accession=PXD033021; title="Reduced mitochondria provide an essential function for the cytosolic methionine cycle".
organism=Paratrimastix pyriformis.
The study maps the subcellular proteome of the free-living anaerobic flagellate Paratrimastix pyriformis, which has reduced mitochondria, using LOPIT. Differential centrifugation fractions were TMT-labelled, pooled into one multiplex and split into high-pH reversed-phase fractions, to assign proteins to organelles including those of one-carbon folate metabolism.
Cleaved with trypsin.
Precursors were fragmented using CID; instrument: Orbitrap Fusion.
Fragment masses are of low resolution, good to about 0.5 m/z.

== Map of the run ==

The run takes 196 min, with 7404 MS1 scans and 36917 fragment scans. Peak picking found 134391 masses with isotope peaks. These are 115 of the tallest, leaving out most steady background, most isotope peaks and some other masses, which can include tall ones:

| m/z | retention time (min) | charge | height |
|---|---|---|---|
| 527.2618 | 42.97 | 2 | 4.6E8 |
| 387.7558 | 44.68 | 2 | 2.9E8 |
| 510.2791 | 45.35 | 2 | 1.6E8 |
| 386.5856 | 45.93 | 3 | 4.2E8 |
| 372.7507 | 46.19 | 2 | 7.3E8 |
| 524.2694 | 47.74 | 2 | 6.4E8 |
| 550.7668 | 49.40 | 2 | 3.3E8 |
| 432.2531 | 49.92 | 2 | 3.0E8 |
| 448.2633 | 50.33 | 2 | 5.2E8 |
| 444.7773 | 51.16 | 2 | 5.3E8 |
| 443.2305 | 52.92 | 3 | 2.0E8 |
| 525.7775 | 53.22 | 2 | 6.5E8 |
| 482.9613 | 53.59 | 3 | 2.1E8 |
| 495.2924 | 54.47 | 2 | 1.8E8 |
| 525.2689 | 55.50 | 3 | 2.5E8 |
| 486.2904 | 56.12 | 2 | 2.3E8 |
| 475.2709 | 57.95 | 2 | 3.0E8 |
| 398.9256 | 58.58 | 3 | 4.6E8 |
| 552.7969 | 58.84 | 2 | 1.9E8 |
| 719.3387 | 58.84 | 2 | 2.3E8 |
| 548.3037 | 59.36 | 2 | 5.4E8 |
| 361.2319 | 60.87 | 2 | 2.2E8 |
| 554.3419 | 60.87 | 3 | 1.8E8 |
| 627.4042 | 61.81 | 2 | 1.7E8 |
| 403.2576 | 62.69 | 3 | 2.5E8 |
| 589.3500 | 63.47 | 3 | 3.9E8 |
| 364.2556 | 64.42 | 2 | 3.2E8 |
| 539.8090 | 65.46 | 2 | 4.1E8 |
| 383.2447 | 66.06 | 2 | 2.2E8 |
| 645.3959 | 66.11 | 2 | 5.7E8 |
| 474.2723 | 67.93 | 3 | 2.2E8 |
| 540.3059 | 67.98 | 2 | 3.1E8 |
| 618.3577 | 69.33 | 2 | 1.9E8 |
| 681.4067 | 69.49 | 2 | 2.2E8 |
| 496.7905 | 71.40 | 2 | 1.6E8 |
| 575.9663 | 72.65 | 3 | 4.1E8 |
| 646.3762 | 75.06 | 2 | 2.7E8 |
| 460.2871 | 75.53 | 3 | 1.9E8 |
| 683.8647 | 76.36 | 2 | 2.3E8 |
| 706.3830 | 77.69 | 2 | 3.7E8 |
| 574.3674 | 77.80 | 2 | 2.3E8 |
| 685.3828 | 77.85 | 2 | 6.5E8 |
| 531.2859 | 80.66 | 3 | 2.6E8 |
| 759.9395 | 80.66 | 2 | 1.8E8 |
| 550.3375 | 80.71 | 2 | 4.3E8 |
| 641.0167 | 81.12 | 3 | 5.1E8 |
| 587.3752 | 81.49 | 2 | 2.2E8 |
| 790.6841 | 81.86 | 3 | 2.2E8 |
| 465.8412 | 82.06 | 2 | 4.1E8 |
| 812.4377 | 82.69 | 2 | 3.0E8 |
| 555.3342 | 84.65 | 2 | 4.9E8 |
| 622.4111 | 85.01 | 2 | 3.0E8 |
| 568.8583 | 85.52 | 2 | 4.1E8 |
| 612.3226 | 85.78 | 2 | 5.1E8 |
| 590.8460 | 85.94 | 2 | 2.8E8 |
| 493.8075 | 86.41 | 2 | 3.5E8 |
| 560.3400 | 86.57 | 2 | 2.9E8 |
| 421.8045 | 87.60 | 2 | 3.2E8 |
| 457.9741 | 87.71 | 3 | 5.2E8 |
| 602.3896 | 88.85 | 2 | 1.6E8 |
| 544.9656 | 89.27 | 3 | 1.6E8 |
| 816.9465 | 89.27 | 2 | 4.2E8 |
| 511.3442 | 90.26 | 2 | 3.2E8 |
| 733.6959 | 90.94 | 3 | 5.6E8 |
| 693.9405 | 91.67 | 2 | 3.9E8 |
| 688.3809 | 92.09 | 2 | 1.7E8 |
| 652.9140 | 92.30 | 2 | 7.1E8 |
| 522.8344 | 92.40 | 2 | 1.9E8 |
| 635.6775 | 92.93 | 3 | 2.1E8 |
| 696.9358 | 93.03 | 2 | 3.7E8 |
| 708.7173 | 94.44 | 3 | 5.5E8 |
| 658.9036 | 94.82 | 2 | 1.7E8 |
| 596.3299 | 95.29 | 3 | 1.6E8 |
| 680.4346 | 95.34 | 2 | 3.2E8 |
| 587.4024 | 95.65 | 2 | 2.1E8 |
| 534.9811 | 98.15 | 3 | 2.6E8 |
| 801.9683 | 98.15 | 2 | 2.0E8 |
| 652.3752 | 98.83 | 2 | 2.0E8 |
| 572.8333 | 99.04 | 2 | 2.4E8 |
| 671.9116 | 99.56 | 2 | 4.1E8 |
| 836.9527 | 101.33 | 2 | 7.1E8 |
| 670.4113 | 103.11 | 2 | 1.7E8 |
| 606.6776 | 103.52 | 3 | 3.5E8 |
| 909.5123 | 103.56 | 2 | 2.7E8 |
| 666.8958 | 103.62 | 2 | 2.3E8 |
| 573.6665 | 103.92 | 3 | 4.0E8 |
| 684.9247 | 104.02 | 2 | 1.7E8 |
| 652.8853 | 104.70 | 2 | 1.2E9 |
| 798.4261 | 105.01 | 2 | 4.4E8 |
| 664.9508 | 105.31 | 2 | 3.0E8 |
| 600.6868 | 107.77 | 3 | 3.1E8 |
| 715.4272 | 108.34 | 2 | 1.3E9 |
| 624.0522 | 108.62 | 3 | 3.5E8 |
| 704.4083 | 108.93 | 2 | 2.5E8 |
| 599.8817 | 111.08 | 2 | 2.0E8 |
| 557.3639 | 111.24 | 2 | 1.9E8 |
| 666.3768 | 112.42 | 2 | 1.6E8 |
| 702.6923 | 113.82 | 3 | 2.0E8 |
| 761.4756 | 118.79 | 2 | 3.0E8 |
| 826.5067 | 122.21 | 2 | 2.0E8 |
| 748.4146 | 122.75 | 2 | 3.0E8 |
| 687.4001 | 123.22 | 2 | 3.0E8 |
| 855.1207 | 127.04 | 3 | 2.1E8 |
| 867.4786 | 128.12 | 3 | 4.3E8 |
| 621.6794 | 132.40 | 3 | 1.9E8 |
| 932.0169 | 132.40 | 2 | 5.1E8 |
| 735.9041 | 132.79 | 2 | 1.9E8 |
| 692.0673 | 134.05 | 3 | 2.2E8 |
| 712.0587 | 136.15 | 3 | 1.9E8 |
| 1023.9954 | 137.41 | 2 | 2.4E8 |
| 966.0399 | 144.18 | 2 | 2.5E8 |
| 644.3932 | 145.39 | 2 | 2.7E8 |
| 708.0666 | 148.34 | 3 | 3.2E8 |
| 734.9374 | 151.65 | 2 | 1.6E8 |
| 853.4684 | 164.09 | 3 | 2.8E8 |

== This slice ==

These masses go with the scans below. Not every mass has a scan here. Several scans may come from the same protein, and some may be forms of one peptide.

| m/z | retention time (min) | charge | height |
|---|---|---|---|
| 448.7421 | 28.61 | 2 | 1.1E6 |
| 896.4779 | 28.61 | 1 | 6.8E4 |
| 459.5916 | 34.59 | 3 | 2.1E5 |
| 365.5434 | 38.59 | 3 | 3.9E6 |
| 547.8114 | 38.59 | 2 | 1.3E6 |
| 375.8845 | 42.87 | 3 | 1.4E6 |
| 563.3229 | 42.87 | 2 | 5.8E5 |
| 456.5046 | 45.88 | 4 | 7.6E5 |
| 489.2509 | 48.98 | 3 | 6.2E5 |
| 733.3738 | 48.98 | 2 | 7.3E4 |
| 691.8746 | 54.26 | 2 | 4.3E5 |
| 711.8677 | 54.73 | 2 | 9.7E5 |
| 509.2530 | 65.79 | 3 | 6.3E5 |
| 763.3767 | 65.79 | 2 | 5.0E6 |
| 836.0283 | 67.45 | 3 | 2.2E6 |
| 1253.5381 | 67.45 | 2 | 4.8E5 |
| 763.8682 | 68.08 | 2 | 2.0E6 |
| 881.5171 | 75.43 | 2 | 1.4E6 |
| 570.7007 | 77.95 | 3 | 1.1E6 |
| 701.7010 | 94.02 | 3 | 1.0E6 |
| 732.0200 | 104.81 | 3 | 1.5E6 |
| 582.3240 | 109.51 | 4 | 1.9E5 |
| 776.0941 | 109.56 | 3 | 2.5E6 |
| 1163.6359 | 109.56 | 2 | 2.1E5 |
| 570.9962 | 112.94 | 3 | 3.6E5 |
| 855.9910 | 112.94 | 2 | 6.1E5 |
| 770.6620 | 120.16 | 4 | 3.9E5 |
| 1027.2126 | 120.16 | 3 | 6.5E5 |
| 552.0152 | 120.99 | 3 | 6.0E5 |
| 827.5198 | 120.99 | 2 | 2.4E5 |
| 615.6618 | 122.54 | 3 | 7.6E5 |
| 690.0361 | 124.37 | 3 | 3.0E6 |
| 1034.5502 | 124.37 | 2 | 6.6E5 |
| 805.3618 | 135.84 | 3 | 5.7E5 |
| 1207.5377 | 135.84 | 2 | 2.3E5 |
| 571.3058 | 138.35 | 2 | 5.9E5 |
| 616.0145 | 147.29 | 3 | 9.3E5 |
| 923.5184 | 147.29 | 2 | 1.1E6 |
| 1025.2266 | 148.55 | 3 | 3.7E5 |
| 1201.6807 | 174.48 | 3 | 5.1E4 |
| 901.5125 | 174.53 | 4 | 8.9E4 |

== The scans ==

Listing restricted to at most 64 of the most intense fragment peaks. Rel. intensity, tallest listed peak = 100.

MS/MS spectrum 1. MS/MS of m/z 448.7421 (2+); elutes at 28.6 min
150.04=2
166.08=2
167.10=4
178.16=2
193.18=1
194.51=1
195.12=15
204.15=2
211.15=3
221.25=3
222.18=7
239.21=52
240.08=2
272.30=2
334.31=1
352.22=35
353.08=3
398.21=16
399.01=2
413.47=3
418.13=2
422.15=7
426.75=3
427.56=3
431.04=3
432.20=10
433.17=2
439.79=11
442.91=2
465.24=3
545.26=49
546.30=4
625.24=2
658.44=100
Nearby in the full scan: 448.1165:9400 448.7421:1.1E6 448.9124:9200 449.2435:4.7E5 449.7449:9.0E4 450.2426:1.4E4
Interpreted peaks:
y2 +PR 272.30
y3 +C(cam) 432.20
y4 +I 545.26
y5 +I 658.44
y6²⁺ +H 398.21
b2 +TH 239.21
b3 +I 352.22
b4 +I 465.24
b2-H2O 221.25
a2 211.15
precursor-H2O²⁺ 439.79
b3 iso1 353.08
y3 iso1 433.17
y4 iso1 546.30
Leading candidate: THIIC(cam)PR
Posterior probability: 0.99
Protein: Ribosomal protein L37 (PAPYR_5387, A0ABQ8UJ75)

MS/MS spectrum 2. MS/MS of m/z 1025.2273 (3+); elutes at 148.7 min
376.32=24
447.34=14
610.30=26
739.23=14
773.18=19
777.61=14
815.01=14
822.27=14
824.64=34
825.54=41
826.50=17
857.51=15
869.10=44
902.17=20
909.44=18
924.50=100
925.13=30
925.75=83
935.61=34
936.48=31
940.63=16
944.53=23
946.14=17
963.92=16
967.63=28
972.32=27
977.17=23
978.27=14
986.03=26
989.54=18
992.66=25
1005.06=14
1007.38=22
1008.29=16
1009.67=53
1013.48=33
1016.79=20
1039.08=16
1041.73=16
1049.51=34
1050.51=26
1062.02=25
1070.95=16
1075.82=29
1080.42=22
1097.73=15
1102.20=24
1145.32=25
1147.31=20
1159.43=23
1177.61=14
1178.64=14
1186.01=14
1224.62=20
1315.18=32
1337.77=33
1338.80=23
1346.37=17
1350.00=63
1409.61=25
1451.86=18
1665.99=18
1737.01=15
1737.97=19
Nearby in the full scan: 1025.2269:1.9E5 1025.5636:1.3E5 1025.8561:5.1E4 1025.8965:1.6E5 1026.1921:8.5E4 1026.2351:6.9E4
Interpreted peaks:
y1 +K(tmt) 376.32
y2 +A 447.34
y3 +Y 610.30
y4 +E 739.23
y6 +PV 935.61
y7 +N 1049.51
y8 +Q 1177.61
y9 +C(cam) 1337.77
y14²⁺ 925.75
y17²⁺ +PSD 1075.82
y20²⁺ +AQV 1224.62
b6 825.54
b7 +V 924.50
b12 1451.86
b14 +TL 1665.99
b15 +A 1737.01
b17²⁺ +C(cam)Q 1013.48
b23²⁺ 1350.00
b14-H2O²⁺ 824.64
b6 iso1 826.50
y7 iso1 1050.51
b15 iso1 1737.97
Leading candidate: (tmt)-LVALAQVPSDDLTLAC(cam)QNPVEYAK(tmt)
Posterior probability: 0.99
Protein: Uncharacterized protein (PAPYR_6547, A0ABQ8UF06)

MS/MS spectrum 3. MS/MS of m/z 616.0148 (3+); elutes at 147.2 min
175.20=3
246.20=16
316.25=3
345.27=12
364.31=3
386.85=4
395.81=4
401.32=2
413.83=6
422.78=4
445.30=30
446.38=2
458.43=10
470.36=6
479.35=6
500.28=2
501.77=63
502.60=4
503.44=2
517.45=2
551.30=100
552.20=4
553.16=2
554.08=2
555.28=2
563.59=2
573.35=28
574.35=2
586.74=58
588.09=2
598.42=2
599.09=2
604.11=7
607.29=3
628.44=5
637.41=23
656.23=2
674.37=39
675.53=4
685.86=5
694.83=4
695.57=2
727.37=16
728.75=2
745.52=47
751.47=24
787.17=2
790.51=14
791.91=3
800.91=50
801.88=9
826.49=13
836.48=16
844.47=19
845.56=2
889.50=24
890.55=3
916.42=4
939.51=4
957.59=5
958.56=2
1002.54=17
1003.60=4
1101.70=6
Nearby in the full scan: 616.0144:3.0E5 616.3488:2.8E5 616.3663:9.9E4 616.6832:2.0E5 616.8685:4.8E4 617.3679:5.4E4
Interpreted peaks:
y1 +R 175.20
y2 +A 246.20
y3 +V 345.27
y4 +L 458.43
y5 +D 573.35
y6 +T 674.37
y7 +A 745.52
y8 +V 844.47
y8²⁺ 422.78
y9 +L 957.59
y9²⁺ 479.35
b5 790.51
b6 +V 889.50
b6²⁺ 445.30
b7 +L 1002.54
b7²⁺ 501.77
b8 +V 1101.70
b8²⁺ 551.30
b9²⁺ +A 586.74
b10²⁺ +T 637.41
b11²⁺ +D 694.83
b12²⁺ +L 751.47
b13²⁺ +V 800.91
b14²⁺ +A 836.48
y5-H2O 555.28
y7-H2O 727.37
y7-H2O²⁺ 364.31
y8-H2O 826.49
y8-H2O²⁺ 413.83
y9-H2O²⁺ 470.36
b10-H2O²⁺ 628.44
b11-H2O²⁺ 685.86
y5 iso1 574.35
y6 iso1 675.53
y8 iso1 845.56
b6 iso1 890.55
y9 iso1 958.56
b7 iso1 1003.60
Leading candidate: (tmt)-TGESWVLVATDLVAR
Posterior probability: 0.99
Protein: RNA helicase (PAPYR_12712, A0ABQ8U823)

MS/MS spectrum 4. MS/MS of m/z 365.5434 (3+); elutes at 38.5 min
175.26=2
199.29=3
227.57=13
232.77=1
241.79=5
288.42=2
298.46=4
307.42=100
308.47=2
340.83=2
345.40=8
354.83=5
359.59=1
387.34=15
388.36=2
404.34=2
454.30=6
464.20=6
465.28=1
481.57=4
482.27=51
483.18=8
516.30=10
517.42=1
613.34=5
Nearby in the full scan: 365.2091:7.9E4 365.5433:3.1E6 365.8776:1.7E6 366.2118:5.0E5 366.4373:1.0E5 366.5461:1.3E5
Interpreted peaks:
y3 +GLR 345.40
b3 +(tmt)-GTQ 516.30
b3 iso1 517.42
Leading candidate: (tmt)-GTQSFGLR
Posterior probability: 0.90
Protein: Ribosomal protein L37 (PAPYR_5387, A0ABQ8UJ75)

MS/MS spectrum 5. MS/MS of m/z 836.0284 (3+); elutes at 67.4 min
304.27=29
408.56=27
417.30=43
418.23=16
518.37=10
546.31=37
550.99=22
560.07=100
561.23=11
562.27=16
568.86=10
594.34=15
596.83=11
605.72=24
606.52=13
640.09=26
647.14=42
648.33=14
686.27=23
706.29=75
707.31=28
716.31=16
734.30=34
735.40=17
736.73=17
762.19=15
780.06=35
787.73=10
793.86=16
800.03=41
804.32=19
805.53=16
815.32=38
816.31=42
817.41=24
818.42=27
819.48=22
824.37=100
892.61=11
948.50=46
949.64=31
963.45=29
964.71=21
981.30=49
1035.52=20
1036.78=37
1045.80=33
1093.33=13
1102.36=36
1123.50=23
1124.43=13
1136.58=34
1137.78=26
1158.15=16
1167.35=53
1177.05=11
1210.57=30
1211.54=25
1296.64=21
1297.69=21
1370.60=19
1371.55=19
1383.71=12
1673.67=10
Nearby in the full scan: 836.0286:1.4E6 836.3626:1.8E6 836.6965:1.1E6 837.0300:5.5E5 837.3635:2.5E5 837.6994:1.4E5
Interpreted peaks:
y2 +ER 304.27
y3 +L 417.30
y4 +E 546.31
y5 +C(cam) 706.29
y7 +EQ 963.45
y8 +C(cam) 1123.50
y8²⁺ 562.27
y9 +S 1210.57
y9²⁺ 605.72
y10 +C(cam) 1370.60
y11²⁺ +T 736.73
y12²⁺ +S 780.06
y13 +D 1673.67
b6 734.30
b8 +VD 948.50
b9 +S 1035.52
b9²⁺ 518.37
b10 +T 1136.58
b10²⁺ 568.86
b11 +C(cam) 1296.64
b12 +S 1383.71
b16²⁺ 981.30
b17²⁺ +E 1045.80
b18²⁺ +L 1102.36
b6-H2O 716.31
b10-H2O²⁺ 560.07
b11-H2O²⁺ 640.09
y3 iso1 418.23
y5 iso1 707.31
b6 iso1 735.40
b8 iso1 949.64
y8 iso1 1124.43
b10 iso1 1137.78
y9 iso1 1211.54
b11 iso1 1297.69
y10 iso1 1371.55
Leading candidate: (tmt)-SGSVSSVDSTC(cam)SC(cam)EQC(cam)ELER
Posterior probability: 0.99
Protein: Uncharacterized protein (PAPYR_6351, A0ABQ8UFM1)

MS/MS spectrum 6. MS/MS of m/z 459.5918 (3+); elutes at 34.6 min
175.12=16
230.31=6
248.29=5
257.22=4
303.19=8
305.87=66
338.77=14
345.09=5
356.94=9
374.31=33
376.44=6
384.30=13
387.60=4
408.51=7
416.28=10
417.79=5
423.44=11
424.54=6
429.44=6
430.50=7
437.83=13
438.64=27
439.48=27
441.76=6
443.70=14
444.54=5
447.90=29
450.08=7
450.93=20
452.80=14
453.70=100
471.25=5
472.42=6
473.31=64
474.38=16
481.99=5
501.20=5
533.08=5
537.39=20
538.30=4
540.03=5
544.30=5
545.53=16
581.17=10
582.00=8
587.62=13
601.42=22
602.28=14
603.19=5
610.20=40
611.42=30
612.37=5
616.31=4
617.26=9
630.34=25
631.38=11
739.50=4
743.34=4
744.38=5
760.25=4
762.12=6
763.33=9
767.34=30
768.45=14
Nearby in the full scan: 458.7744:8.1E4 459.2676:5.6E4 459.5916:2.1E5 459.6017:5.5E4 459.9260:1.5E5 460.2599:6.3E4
Interpreted peaks:
y1 +R 175.12
y4 +AGL 416.28
y6 +HG 610.20
y6²⁺ 305.87
y7²⁺ +H 374.31
y8²⁺ +E 438.64
b3 +(tmt)-LAS 501.20
b4 +E 630.34
b5 +H 767.34
b5²⁺ 384.30
b6²⁺ +H 452.80
b9²⁺ +GAG 545.53
b6-H2O²⁺ 443.70
y5 or a3 473.31
precursor-H2O³⁺ 453.70
b4 iso1 631.38
b5 iso1 768.45
Leading candidate: (tmt)-LASEHHGAGLR
Posterior probability: 0.99
Protein: RNA helicase (PAPYR_12712, A0ABQ8U823)

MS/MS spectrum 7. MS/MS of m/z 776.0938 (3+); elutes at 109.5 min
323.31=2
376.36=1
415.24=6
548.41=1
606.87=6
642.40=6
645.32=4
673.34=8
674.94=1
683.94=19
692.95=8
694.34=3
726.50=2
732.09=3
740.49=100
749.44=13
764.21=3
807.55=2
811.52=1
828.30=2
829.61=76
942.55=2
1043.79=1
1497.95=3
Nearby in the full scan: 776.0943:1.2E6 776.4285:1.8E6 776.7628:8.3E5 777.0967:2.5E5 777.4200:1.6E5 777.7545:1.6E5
Interpreted peaks:
y1 +K(tmt) 376.36
y3 +GD 548.41
y4 +P 645.32
y6 +PS 829.61
y6²⁺ 415.24
y7 +L 942.55
y8 +T 1043.79
b4 673.34
b10²⁺ 606.87
b11²⁺ +A 642.40
b12²⁺ +T 692.95
b13 +L 1497.95
b13²⁺ 749.44
b12-H2O²⁺ 683.94
b13-H2O²⁺ 740.49
Leading candidate: (tmt)-NSELPGSLNAATLPSPGDK(tmt)
Posterior probability: 0.90
Protein: Major facilitator superfamily (MFS) profile domain-containing protein (PAPYR_9444, A0ABQ8UDY6)

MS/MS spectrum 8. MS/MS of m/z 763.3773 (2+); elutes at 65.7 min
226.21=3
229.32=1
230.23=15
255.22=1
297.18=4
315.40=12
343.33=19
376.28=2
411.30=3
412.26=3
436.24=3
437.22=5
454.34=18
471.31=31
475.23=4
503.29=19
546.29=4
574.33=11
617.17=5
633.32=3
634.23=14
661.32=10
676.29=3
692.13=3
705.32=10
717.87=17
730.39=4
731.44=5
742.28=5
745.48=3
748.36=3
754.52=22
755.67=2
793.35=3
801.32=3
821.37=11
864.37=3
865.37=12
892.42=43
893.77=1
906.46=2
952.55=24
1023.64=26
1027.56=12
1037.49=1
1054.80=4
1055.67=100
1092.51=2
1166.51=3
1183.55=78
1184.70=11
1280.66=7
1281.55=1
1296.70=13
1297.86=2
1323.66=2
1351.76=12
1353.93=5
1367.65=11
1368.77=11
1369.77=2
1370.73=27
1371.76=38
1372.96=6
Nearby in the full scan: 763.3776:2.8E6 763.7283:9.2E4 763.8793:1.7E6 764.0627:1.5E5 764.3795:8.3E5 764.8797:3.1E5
Interpreted peaks:
y4 471.31
y5 +Y 634.23
y6 +A 705.32
y7 +C(cam) 865.37
y8 +S 952.55
y9 +A 1023.64
y10 +C(cam) 1183.55
b1 +(tmt)-I 343.33
b2 +C(cam) 503.29
b3 +A 574.33
b4 +S 661.32
b5 +C(cam) 821.37
b6 +A 892.42
b7 +Y 1055.67
b9 +PQ 1280.66
b10 +A 1351.76
y4-NH3 454.34
y10-NH3 1166.51
b7-H2O 1037.49
a1 315.40
a2 475.23
a3 546.29
a4 633.32
a5 793.35
a6 864.37
a7 1027.56
precursor-H2O²⁺ 754.52
y10 iso1 1184.70
b9 iso1 1281.55
Leading candidate: (tmt)-IC(cam)ASC(cam)AYPQAR
Posterior probability: 0.99
Protein: Ribosomal protein L37 (PAPYR_5387, A0ABQ8UJ75)

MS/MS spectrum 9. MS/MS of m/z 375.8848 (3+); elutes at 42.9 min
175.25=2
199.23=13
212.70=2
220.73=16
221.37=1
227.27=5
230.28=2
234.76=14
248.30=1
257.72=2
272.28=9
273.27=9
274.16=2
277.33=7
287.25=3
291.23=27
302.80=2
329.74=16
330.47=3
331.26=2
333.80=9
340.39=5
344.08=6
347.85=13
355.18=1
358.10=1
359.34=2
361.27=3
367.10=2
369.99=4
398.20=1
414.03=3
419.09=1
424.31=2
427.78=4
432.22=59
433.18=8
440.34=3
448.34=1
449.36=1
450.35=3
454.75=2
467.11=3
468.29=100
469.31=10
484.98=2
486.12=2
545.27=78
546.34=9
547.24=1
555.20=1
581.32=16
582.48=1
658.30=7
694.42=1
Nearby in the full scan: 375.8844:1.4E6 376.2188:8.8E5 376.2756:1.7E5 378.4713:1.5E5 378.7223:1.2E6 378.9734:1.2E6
Compared with scan 1, this peptide measures about 229.16 Da heavier. The peaks in common include scan 1's y2, y3, y4 and y5. Moved by the same mass: that scan's b2 to 468.29, b3 to 581.32, b4 to 694.42.
Interpreted peaks:
y1 +R 175.25
y2 +P 272.28
y3 +C(cam) 432.22
y4 +I 545.27
y5 +I 658.30
y5²⁺ 329.74
b2 +(tmt)-TH 468.29
b2²⁺ 234.76
b3 +I 581.32
b3²⁺ 291.23
b4 +I 694.42
b4²⁺ 347.85
b5²⁺ +C(cam) 427.78
b2-H2O 450.35
a2 440.34
y3 iso1 433.18
b2 iso1 469.31
y4 iso1 546.34
b3 iso1 582.48
Leading candidate: (tmt)-THIIC(cam)PR
Posterior probability: 0.99
Protein: Ribosomal protein L37 (PAPYR_5387, A0ABQ8UJ75)

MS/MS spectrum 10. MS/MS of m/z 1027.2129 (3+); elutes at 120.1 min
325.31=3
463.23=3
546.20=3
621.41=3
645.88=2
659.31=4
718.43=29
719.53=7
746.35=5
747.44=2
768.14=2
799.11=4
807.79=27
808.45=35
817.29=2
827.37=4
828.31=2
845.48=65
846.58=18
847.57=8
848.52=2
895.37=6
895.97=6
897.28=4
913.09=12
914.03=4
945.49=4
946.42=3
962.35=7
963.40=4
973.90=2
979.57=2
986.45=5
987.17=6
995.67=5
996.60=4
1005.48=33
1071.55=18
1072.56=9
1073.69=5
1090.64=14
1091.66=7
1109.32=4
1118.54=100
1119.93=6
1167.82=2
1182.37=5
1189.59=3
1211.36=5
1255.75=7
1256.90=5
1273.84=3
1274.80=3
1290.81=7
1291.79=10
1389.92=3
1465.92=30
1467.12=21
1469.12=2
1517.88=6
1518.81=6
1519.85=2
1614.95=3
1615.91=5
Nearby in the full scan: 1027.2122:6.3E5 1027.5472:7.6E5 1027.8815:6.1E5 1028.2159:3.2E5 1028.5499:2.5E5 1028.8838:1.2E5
Interpreted peaks:
y2 +SK(tmt) 463.23
y4 +SA 621.41
y5 +P 718.43
y8 +QDE 1090.64
y9 +V 1189.59
y10 +T 1290.81
y10²⁺ 645.88
y11 +V 1389.92
y12 +Q 1517.88
y13 +P 1614.95
y13²⁺ 807.79
y15²⁺ +PI 913.09
y17²⁺ +PS 1005.48
y19²⁺ +PE 1118.54
y20²⁺ +V 1167.82
y21²⁺ +S 1211.36
b5 659.31
b6 +S 746.35
b7 +V 845.48
b9 +PE 1071.55
b11 +PS 1255.75
b13 +PI 1465.92
b18²⁺ 995.67
y5 iso1 719.53
b6 iso1 747.44
b7 iso1 846.58
b9 iso1 1072.56
y8 iso1 1091.66
b11 iso1 1256.90
y12 iso1 1518.81
Leading candidate: (tmt)-GSGDLSVPEPSPIPQVTVQDEPSASK(tmt)
Posterior probability: 0.99
Protein: Major facilitator superfamily (MFS) profile domain-containing protein (PAPYR_9444, A0ABQ8UDY6)

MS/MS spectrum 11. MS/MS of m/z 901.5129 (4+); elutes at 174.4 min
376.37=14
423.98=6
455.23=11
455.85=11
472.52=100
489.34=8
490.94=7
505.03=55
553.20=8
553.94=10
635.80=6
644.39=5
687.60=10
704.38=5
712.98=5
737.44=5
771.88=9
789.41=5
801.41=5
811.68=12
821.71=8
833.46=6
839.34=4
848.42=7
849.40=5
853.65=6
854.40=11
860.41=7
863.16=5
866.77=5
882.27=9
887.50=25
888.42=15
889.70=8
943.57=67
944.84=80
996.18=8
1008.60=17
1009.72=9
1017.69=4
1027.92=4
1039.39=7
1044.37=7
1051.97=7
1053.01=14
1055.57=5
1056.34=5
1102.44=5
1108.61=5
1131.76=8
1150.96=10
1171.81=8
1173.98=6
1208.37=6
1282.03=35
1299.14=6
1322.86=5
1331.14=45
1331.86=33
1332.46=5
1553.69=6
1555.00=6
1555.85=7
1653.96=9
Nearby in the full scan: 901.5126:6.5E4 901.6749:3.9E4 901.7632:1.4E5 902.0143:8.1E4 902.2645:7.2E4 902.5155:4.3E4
Interpreted peaks:
y1 +K(tmt) 376.37
y2 +L 489.34
y5²⁺ +PFL 423.98
y6 +P 943.57
y6²⁺ 472.52
y8 +EV 1171.81
b7²⁺ 455.23
b8 +V 1008.60
b8²⁺ 505.03
b17²⁺ 996.18
b18²⁺ +L 1053.01
b23²⁺ 1331.14
b8 iso1 1009.72
Leading candidate: (tmt)-IHVAGSDVPPPLTSFQDLTNLEVPPFLLK(tmt)
Posterior probability: 0.90
Protein: RNA helicase (PAPYR_12712, A0ABQ8U823)

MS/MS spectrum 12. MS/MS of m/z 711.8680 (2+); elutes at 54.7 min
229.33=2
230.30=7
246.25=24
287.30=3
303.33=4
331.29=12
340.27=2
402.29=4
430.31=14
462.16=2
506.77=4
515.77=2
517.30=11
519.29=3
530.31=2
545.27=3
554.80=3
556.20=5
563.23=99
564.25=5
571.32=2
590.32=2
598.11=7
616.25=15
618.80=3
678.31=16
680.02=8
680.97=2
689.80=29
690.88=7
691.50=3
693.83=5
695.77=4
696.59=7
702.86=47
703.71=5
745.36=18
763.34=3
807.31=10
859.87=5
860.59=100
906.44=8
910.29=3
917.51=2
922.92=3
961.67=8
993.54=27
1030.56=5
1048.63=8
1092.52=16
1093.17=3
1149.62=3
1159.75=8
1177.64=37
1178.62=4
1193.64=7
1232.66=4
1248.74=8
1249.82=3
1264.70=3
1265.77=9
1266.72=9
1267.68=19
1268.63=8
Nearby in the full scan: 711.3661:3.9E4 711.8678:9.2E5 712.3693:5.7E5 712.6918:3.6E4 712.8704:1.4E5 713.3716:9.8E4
Interpreted peaks: none
Leading candidate: unidentified

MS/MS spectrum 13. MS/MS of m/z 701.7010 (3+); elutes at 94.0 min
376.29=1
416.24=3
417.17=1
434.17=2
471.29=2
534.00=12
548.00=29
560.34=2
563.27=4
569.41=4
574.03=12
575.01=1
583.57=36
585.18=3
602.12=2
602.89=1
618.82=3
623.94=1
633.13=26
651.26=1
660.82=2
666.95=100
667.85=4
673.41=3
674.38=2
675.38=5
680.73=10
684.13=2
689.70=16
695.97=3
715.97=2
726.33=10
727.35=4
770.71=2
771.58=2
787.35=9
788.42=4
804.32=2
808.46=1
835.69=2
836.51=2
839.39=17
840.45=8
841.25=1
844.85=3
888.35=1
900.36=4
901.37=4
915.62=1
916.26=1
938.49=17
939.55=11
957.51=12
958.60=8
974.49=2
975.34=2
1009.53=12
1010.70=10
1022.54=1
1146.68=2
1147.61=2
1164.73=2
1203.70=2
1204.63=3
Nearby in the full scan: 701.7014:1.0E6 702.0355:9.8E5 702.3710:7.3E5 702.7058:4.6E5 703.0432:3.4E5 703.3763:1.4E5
Interpreted peaks:
y3 +C(cam)VR 434.17
y4 +E 563.27
y5 +Y 726.33
y6 +I 839.39
y7 +V 938.49
y8 +A 1009.53
y9²⁺ +H 574.03
y10 +G 1203.70
y12²⁺ +NI 715.97
b4 560.34
b5 +I 673.41
b6 +N 787.35
b7 +I 900.36
b8 +G 957.51
b9²⁺ +H 548.00
b10²⁺ +A 583.57
b11²⁺ +V 633.13
b12²⁺ +I 689.70
y5 iso1 727.35
b6 iso1 788.42
y6 iso1 840.45
b8 iso1 958.60
y8 iso1 1010.70
Leading candidate: (tmt)-ADSGINIGHAVIYEC(cam)VR
Posterior probability: 0.99
Protein: AP-4 complex subunit epsilon (PAPYR_6593, A0ABQ8ULY5)

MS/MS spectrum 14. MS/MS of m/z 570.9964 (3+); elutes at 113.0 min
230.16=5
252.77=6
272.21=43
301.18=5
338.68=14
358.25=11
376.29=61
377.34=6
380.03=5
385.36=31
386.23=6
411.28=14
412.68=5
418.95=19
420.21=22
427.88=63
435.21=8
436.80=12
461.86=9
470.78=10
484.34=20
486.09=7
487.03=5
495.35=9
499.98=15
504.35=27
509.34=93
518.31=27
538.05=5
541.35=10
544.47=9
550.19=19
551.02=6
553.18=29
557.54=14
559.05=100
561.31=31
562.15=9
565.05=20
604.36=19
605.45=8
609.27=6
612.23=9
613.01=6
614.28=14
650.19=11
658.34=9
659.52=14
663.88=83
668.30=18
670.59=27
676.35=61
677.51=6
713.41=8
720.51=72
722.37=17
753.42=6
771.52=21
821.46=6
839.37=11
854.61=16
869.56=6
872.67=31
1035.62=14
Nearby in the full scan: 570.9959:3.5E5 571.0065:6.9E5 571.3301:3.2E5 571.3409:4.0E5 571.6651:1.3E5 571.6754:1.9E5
Interpreted peaks:
y2 +PR 272.21
y3 +L 385.36
y4 +V 484.34
y5 +Q 612.23
y6 +T 713.41
y8²⁺ +FE 495.35
b1 +(tmt)-Q 358.25
b4 +PPG 609.27
b5 +L 722.37
b6 +F 869.56
b6²⁺ 435.21
b7²⁺ +E 499.98
b8²⁺ +T 550.19
b9²⁺ +Q 614.28
b10²⁺ +V 663.88
b11²⁺ +L 720.51
b8-H2O²⁺ 541.35
precursor-H2O³⁺ 565.05
y3 iso1 386.23
Leading candidate: (tmt)-QPPGLFETQVLPR
Posterior probability: 0.90
Protein: Uncharacterized protein (PAPYR_6547, A0ABQ8UF06)

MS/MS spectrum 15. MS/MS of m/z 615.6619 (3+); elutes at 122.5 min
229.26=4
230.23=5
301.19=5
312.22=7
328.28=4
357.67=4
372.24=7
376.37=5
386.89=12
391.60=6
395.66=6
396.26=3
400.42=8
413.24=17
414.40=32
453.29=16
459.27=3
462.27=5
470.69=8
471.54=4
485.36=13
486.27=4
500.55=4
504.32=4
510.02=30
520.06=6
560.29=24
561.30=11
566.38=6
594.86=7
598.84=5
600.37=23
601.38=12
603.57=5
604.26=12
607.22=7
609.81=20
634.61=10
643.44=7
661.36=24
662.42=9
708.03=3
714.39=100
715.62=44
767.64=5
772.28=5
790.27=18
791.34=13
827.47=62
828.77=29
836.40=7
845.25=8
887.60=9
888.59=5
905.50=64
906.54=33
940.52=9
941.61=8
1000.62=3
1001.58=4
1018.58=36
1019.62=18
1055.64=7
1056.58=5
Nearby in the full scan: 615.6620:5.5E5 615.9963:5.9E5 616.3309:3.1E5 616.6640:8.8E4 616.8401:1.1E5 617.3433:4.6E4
Interpreted peaks:
y2 +HR 312.22
y3 +T 413.24
y4 +F 560.29
y5 +T 661.36
y6 +E 790.27
y6²⁺ 395.66
y7 +D 905.50
y7²⁺ 453.29
y8 +L 1018.58
y8²⁺ 510.02
y9²⁺ +I 566.38
b1 +(tmt)-A 301.19
b2 +A 372.24
b3 +L 485.36
b4 +D 600.37
b5 +N 714.39
b6 +I 827.47
b6²⁺ 414.40
b7 +L 940.52
b7²⁺ 470.69
b8 +D 1055.64
b10-H2O²⁺ 634.61
b11-H2O²⁺ 708.03
precursor-H2O³⁺ 609.81
b3 iso1 486.27
y4 iso1 561.30
b4 iso1 601.38
y5 iso1 662.42
y7 iso1 906.54
y8 iso1 1019.62
b8 iso1 1056.58
Leading candidate: (tmt)-AALDNILDETFTHR
Posterior probability: 0.99
Protein: COMM domain-containing protein (PAPYR_409, A0ABQ8UW85)

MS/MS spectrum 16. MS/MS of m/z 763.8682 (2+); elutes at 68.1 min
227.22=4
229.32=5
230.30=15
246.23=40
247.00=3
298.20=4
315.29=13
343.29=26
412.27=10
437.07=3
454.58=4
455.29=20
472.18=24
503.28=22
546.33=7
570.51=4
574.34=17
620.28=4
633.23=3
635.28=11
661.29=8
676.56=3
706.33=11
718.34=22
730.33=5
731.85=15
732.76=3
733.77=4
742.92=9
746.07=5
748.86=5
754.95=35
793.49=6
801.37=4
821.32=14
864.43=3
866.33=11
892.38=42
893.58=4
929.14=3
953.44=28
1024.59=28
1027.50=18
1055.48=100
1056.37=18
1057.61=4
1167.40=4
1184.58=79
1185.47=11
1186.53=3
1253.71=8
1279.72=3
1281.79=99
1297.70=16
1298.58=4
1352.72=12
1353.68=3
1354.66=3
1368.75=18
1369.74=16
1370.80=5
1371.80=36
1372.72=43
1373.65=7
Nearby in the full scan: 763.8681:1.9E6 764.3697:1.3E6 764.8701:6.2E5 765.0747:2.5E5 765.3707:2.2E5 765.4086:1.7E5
Compared with scan 8, the neutral mass is about 0.98 Da heavier. Shared peaks include that scan's b1, b2, b3, b4, b5, b6 and b7.
Interpreted peaks:
y2 +AR 246.23
y4 +PQ(deam) 472.18
y5 +Y 635.28
y6 +A 706.33
y7 +C(cam) 866.33
y8 +S 953.44
y9 +A 1024.59
y10 +C(cam) 1184.58
b1 +(tmt)-I 343.29
b2 +C(cam) 503.28
b3 +A 574.34
b4 +S 661.29
b5 +C(cam) 821.32
b6 +A 892.38
b7 +Y 1055.48
b9 +PQ(deam) 1281.79
b10 +A 1352.72
y4-NH3 455.29
y10-NH3 1167.40
a1 315.29
a3 546.33
a4 633.23
a5 793.49
a6 864.43
a7 1027.50
precursor-H2O²⁺ 754.95
b6 iso1 893.58
b7 iso1 1056.37
y10 iso1 1185.47
b10 iso1 1353.68
Leading candidate: (tmt)-IC(cam)ASC(cam)AYPQ(deam)AR
Posterior probability: 0.98
Protein: Ribosomal protein L37 (PAPYR_5387, A0ABQ8UJ75)

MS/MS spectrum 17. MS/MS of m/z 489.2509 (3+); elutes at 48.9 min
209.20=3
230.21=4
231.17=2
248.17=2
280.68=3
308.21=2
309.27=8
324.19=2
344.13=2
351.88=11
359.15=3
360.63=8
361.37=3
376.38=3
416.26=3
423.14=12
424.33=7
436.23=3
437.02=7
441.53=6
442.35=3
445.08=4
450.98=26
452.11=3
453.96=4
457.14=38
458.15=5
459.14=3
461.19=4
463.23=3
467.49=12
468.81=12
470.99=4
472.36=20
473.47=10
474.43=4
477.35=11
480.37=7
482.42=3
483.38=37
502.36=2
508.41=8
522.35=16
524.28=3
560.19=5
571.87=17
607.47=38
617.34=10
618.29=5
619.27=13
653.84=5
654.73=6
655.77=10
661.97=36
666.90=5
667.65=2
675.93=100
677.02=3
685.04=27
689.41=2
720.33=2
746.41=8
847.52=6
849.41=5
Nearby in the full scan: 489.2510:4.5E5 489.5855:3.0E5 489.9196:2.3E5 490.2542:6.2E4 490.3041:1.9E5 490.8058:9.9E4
Interpreted peaks:
y3 +AHP 324.19
y4 +V 423.14
y5 +H 560.19
y5²⁺ 280.68
y6 +G 617.34
y6²⁺ 309.27
y7 +E 746.41
y8 +T 847.52
b1 +(tmt)-N 344.13
b2 +Q 472.36
b3 +F 619.27
b4 +T 720.33
b5 +E 849.41
b7²⁺ +GH 522.35
b8²⁺ +V 571.87
b9²⁺ +A 607.47
b10²⁺ +H 675.93
b10³⁺ 450.98
precursor-H2O³⁺ 483.38
Leading candidate: (tmt)-NQFTEGHVAHP
Posterior probability: 0.99
Protein: Ribosomal protein L37 (PAPYR_5387, A0ABQ8UJ75)

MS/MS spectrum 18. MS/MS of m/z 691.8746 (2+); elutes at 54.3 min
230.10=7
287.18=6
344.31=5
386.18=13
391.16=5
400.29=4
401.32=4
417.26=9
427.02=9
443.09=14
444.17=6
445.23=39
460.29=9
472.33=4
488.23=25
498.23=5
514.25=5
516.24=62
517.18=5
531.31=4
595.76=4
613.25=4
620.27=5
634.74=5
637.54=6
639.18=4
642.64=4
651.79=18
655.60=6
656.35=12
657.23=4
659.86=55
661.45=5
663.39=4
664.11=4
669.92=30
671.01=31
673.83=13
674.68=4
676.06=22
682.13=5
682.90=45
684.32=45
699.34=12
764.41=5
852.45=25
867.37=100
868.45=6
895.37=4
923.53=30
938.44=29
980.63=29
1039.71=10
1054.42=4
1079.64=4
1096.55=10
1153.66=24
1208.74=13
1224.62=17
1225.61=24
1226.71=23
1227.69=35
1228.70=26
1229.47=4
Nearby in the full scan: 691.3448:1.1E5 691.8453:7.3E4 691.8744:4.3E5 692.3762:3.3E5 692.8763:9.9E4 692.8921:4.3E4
Interpreted peaks:
y4 460.29
y5 +A 531.31
y7 +PA 699.34
y9 +PA 867.37
y10 +A 938.44
y12 +GT 1096.55
b1 +(tmt)-G 287.18
b2 +G 344.31
b3 +T 445.23
b4 +A 516.24
b5 +P 613.25
b6 +A 684.32
b8 +PA 852.45
b9 +A 923.53
b10 +G 980.63
b12 +PM 1208.74
y4-NH3 443.09
y5-NH3 514.25
b4-H2O 498.23
b7-NH3 764.41
a3 417.26
a4 488.23
a6 656.35
y3-NH3 or y8²⁺ 386.18
precursor-H2O²⁺ 682.90
b4 iso1 517.18
y9 iso1 868.45
Leading candidate: (tmt)-GGTAPAPAAGPMR
Posterior probability: 0.99
Protein: NSFL1 cofactor p47 (PAPYR_1054, A0ABQ8UTG2)

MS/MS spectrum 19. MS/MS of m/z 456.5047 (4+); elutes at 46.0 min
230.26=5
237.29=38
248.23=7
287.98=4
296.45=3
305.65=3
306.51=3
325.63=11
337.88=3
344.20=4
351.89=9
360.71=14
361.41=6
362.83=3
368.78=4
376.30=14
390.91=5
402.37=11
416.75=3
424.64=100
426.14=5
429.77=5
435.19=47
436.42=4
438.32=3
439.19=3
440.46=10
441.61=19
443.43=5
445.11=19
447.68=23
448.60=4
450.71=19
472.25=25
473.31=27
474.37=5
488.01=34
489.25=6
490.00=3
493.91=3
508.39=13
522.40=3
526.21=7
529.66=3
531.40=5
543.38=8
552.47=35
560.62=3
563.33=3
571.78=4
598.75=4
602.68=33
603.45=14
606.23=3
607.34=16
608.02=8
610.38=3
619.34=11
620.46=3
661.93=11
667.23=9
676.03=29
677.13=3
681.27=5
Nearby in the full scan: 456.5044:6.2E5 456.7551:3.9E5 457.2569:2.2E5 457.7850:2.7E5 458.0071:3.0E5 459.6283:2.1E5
Relative to scan 17, the neutral mass is about 357.26 Da heavier. Recurring here: that scan's b1, b2, b3, b9²⁺ and b10²⁺. Shifted by that mass, divided by the ion's charge: scan 17's y6²⁺ to 488.01 (y7²⁺ here).
Interpreted peaks:
y1 +K(tmt) 376.30
y2 +P 473.31
y2²⁺ 237.29
y3 +H 610.38
y7²⁺ 488.01
y7³⁺ 325.63
y8²⁺ +E 552.47
y9²⁺ +T 602.68
y9³⁺ 402.37
b1 +(tmt)-N 344.20
b2 +Q 472.25
b3 +F 619.34
b9²⁺ 607.34
b10²⁺ +H 676.03
y2 iso1 474.37
b3 iso1 620.46
Leading candidate: (tmt)-NQFTEGHVAHPK(tmt)
Posterior probability: 0.99
Protein: Ribosomal protein L37 (PAPYR_5387, A0ABQ8UJ75)

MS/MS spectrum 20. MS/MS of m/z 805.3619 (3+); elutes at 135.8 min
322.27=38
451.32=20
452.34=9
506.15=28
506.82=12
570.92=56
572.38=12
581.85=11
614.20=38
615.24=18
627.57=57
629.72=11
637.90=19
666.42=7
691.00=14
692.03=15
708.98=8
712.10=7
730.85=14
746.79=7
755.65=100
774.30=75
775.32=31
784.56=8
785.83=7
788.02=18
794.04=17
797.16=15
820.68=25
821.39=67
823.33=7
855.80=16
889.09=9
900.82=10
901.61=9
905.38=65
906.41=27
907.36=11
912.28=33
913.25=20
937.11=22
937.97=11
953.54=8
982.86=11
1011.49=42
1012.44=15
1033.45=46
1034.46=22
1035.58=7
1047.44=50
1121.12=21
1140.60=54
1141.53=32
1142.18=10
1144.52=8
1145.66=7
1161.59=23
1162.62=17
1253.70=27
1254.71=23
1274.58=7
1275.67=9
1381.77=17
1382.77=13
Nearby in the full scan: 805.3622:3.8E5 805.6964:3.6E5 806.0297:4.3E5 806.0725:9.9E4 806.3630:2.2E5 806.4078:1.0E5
Interpreted peaks:
y2 +FR 322.27
y3 +E 451.32
y4 +Y 614.20
y5 +C(cam) 774.30
y6 +M 905.38
y7 +Q 1033.45
y8 +Q 1161.59
y9 +L 1274.58
y9²⁺ 637.90
b4 666.42
b6 +MD 912.28
b8 +VE 1140.60
b8²⁺ 570.92
b9 +L 1253.70
b9²⁺ 627.57
b10 +Q 1381.77
b11²⁺ +Q 755.65
b13²⁺ +MC(cam) 900.82
b14²⁺ +Y 982.86
b15²⁺ +E 1047.44
y8-NH3 1144.52
y8-H2O²⁺ 572.38
b7 or y16²⁺ 1011.49
y4 iso1 615.24
y5 iso1 775.32
y6 iso1 906.41
b6 iso1 913.25
y7 iso1 1034.46
b8 iso1 1141.53
y8-NH3 iso1 1145.66
y8 iso1 1162.62
b9 iso1 1254.71
b10 iso1 1382.77
Leading candidate: (tmt)-YADSMDVELQQMC(cam)YEFR
Posterior probability: 0.99
Protein: AP-4 complex subunit epsilon (PAPYR_6593, A0ABQ8ULY5)

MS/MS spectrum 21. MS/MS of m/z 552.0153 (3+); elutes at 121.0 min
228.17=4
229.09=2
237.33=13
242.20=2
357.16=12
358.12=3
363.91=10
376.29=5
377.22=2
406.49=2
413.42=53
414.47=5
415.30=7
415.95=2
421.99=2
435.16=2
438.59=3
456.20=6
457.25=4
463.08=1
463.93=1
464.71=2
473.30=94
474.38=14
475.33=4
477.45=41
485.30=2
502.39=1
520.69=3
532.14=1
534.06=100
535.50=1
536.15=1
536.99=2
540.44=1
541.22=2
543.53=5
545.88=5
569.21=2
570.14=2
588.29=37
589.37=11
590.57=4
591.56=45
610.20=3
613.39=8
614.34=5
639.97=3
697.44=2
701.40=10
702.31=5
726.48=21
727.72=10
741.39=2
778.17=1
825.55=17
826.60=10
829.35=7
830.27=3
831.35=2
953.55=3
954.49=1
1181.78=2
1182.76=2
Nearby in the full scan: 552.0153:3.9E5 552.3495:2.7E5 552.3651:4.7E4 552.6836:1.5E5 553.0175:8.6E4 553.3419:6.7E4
Interpreted peaks:
y1 +K(tmt) 376.29
y2 +P 473.30
y2²⁺ 237.33
y3 +D 588.29
y4 +L 701.40
y5 +Q 829.35
y5²⁺ 415.30
y6²⁺ +V 464.71
b4 613.39
b5 +I 726.48
b5²⁺ 363.91
b6 +V 825.55
b6²⁺ 413.42
b7 +Q 953.55
b7²⁺ 477.45
b8²⁺ +L 534.06
b9 +D 1181.78
b9²⁺ 591.56
b10²⁺ +P 639.97
y1 iso1 377.22
y2 iso1 474.38
y3 iso1 589.37
y4 iso1 702.31
b6 iso1 826.60
y5 iso1 830.27
b7 iso1 954.49
b9 iso1 1182.76
Leading candidate: (tmt)-ALAQIVQLDPK(tmt)
Posterior probability: 0.99
Protein: AP-4 complex subunit epsilon (PAPYR_6593, A0ABQ8ULY5)

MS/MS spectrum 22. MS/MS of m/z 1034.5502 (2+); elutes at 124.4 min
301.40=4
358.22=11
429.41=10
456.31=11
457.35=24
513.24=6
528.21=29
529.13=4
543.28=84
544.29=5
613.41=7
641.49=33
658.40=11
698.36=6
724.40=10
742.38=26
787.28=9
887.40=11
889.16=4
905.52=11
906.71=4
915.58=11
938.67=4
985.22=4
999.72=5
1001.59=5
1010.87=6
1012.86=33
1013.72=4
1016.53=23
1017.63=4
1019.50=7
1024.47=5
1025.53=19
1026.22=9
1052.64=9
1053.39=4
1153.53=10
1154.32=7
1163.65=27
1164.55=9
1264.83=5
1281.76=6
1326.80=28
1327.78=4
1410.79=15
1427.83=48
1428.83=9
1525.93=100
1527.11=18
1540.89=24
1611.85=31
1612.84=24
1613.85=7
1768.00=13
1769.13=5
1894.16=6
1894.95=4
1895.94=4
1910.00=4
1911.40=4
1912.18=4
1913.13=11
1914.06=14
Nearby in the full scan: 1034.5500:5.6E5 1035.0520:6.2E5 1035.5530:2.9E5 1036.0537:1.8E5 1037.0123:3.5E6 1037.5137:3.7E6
Interpreted peaks:
y4 456.31
y5 +S 543.28
y6 +D 658.40
y7 +E 787.28
y8 +Q 915.58
y9 +T 1016.53
y10 +F 1163.65
y11 +Y 1326.80
y12 +T 1427.83
y13 +L 1540.89
y14 +A 1611.85
y16 +GV 1768.00
b1 +(tmt)-A 301.40
b2 +G 358.22
b3 +V 457.35
b4 +A 528.21
b5 +L 641.49
b6 +T 742.38
b7 +Y 905.52
b8 +F 1052.64
b9 +T 1153.53
b10 +Q 1281.76
b11 +E 1410.79
b12 +D 1525.93
b16 1894.16
y9-NH3 999.72
b6-H2O 724.40
b7-H2O 887.40
b10-NH3 1264.83
a3 429.41
a5 613.41
precursor-H2O²⁺ 1025.53
b4 iso1 529.13
y5 iso1 544.29
b7 iso1 906.71
y9 iso1 1017.63
y10 iso1 1164.55
y11 iso1 1327.78
y12 iso1 1428.83
b12 iso1 1527.11
y16 iso1 1769.13
Leading candidate: (tmt)-AGVALTYFTQEDSPALR
Posterior probability: 0.99
Protein: RNA helicase (PAPYR_12712, A0ABQ8U823)

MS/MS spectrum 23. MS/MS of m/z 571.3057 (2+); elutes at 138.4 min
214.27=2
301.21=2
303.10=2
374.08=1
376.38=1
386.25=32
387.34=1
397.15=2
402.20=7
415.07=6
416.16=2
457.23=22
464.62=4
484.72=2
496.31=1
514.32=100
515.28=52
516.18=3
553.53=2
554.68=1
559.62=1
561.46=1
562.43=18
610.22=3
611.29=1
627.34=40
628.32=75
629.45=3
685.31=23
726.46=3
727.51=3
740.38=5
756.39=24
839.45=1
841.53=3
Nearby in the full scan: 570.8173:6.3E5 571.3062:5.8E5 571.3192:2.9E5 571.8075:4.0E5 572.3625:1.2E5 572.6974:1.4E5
Interpreted peaks:
y3 +PNR 386.25
y4 +A 457.23
y5 +G 514.32
y6 +L 627.34
y7 +L 740.38
b2 +(ac)-ME 303.10
b3 +V 402.20
b5 +LL 628.32
b6 +G 685.31
b7 +A 756.39
precursor-H2O²⁺ 562.43
y3 iso1 387.34
b5 iso1 629.45
Leading candidate: (ac)-MEVLLGAPNR
Posterior probability: 0.99
Protein: COMM domain-containing protein (PAPYR_409, A0ABQ8UW85)

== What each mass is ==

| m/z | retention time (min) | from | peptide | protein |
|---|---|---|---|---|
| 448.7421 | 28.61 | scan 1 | THIIC(cam)PR | Ribosomal protein L37 (A0ABQ8UJ75) |
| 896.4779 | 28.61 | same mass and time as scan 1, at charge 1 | THIIC(cam)PR | Ribosomal protein L37 (A0ABQ8UJ75) |
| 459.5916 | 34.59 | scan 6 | (tmt)-LASEHHGAGLR | RNA helicase (A0ABQ8U823) |
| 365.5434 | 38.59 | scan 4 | (tmt)-GTQSFGLR | Ribosomal protein L37 (A0ABQ8UJ75) |
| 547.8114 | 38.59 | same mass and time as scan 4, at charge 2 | (tmt)-GTQSFGLR | Ribosomal protein L37 (A0ABQ8UJ75) |
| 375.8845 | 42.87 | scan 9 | (tmt)-THIIC(cam)PR | Ribosomal protein L37 (A0ABQ8UJ75) |
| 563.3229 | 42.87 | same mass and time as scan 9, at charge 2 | (tmt)-THIIC(cam)PR | Ribosomal protein L37 (A0ABQ8UJ75) |
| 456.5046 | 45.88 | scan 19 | (tmt)-NQFTEGHVAHPK(tmt) | Ribosomal protein L37 (A0ABQ8UJ75) |
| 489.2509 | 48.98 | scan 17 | (tmt)-NQFTEGHVAHP | Ribosomal protein L37 (A0ABQ8UJ75) |
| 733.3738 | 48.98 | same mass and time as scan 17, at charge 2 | (tmt)-NQFTEGHVAHP | Ribosomal protein L37 (A0ABQ8UJ75) |
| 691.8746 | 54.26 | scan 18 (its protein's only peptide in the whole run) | (tmt)-GGTAPAPAAGPMR | NSFL1 cofactor p47 (A0ABQ8UTG2) (rests on one peptide) |
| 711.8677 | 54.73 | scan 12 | unknown | - |
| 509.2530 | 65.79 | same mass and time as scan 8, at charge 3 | (tmt)-IC(cam)ASC(cam)AYPQAR | Ribosomal protein L37 (A0ABQ8UJ75) |
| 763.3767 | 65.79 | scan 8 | (tmt)-IC(cam)ASC(cam)AYPQAR | Ribosomal protein L37 (A0ABQ8UJ75) |
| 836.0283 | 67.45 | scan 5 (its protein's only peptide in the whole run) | (tmt)-SGSVSSVDSTC(cam)SC(cam)EQC(cam)ELER | Uncharacterized protein (A0ABQ8UFM1) (rests on one peptide) |
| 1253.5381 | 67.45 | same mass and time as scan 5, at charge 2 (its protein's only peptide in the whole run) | (tmt)-SGSVSSVDSTC(cam)SC(cam)EQC(cam)ELER | Uncharacterized protein (A0ABQ8UFM1) (rests on one peptide) |
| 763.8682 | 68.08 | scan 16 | (tmt)-IC(cam)ASC(cam)AYPQ(deam)AR | Ribosomal protein L37 (A0ABQ8UJ75) |
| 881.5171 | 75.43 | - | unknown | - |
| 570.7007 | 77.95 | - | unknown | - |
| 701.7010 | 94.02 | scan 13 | (tmt)-ADSGINIGHAVIYEC(cam)VR | AP-4 complex subunit epsilon (A0ABQ8ULY5) |
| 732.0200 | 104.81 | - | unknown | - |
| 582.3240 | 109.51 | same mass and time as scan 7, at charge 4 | (tmt)-NSELPGSLNAATLPSPGDK(tmt) | Major facilitator superfamily (MFS) profile domain-containing protein (A0ABQ8UDY6) |
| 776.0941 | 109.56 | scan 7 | (tmt)-NSELPGSLNAATLPSPGDK(tmt) | Major facilitator superfamily (MFS) profile domain-containing protein (A0ABQ8UDY6) |
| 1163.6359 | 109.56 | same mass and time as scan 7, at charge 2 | (tmt)-NSELPGSLNAATLPSPGDK(tmt) | Major facilitator superfamily (MFS) profile domain-containing protein (A0ABQ8UDY6) |
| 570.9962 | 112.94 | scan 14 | (tmt)-QPPGLFETQVLPR | Uncharacterized protein (A0ABQ8UF06) |
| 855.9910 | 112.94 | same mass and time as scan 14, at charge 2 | (tmt)-QPPGLFETQVLPR | Uncharacterized protein (A0ABQ8UF06) |
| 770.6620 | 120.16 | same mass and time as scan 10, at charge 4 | (tmt)-GSGDLSVPEPSPIPQVTVQDEPSASK(tmt) | Major facilitator superfamily (MFS) profile domain-containing protein (A0ABQ8UDY6) |
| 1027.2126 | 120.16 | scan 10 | (tmt)-GSGDLSVPEPSPIPQVTVQDEPSASK(tmt) | Major facilitator superfamily (MFS) profile domain-containing protein (A0ABQ8UDY6) |
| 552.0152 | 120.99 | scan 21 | (tmt)-ALAQIVQLDPK(tmt) | AP-4 complex subunit epsilon (A0ABQ8ULY5) |
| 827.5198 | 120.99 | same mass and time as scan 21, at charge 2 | (tmt)-ALAQIVQLDPK(tmt) | AP-4 complex subunit epsilon (A0ABQ8ULY5) |
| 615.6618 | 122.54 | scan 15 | (tmt)-AALDNILDETFTHR | COMM domain-containing protein (A0ABQ8UW85) |
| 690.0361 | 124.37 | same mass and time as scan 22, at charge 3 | (tmt)-AGVALTYFTQEDSPALR | RNA helicase (A0ABQ8U823) |
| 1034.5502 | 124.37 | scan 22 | (tmt)-AGVALTYFTQEDSPALR | RNA helicase (A0ABQ8U823) |
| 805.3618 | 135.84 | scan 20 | (tmt)-YADSMDVELQQMC(cam)YEFR | AP-4 complex subunit epsilon (A0ABQ8ULY5) |
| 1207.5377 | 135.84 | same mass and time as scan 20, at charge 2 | (tmt)-YADSMDVELQQMC(cam)YEFR | AP-4 complex subunit epsilon (A0ABQ8ULY5) |
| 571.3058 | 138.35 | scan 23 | (ac)-MEVLLGAPNR | COMM domain-containing protein (A0ABQ8UW85) |
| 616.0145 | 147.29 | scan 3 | (tmt)-TGESWVLVATDLVAR | RNA helicase (A0ABQ8U823) |
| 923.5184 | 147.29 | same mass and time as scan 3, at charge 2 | (tmt)-TGESWVLVATDLVAR | RNA helicase (A0ABQ8U823) |
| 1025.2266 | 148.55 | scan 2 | (tmt)-LVALAQVPSDDLTLAC(cam)QNPVEYAK(tmt) | Uncharacterized protein (A0ABQ8UF06) |
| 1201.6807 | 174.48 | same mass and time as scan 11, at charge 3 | (tmt)-IHVAGSDVPPPLTSFQDLTNLEVPPFLLK(tmt) | RNA helicase (A0ABQ8U823) |
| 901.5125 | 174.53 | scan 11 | (tmt)-IHVAGSDVPPPLTSFQDLTNLEVPPFLLK(tmt) | RNA helicase (A0ABQ8U823) |

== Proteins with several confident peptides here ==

- Scans 1, 4, 8, 9, 16, 17 and 19: 5 peptides of Ribosomal protein L37 (PAPYR_5387, A0ABQ8UJ75). These scans cover residues 4-11, 15-21, 33-43 and 76-87 of its 96 residues.
- Scans 2 and 14: 2 peptides of Uncharacterized protein (PAPYR_6547, A0ABQ8UF06). These scans cover residues 335-347 and 355-378 of its 1168 residues.
- Scans 3, 6, 11 and 22: 4 peptides of RNA helicase (PAPYR_12712, A0ABQ8U823). These scans cover residues 91-119, 168-178, 397-411 and 490-506 of its 730 residues.
- Scans 7 and 10: 2 peptides of Major facilitator superfamily (MFS) profile domain-containing protein (PAPYR_9444, A0ABQ8UDY6). These scans cover residues 2-27 and 35-53 of its 796 residues.
- Scans 13, 20 and 21: 3 peptides of AP-4 complex subunit epsilon (PAPYR_6593, A0ABQ8ULY5). These scans cover residues 397-413, 450-460 and 692-708 of its 733 residues.
- Scans 15 and 23: 2 peptides of COMM domain-containing protein (PAPYR_409, A0ABQ8UW85). These scans cover residues 1-24 of its 190 residues.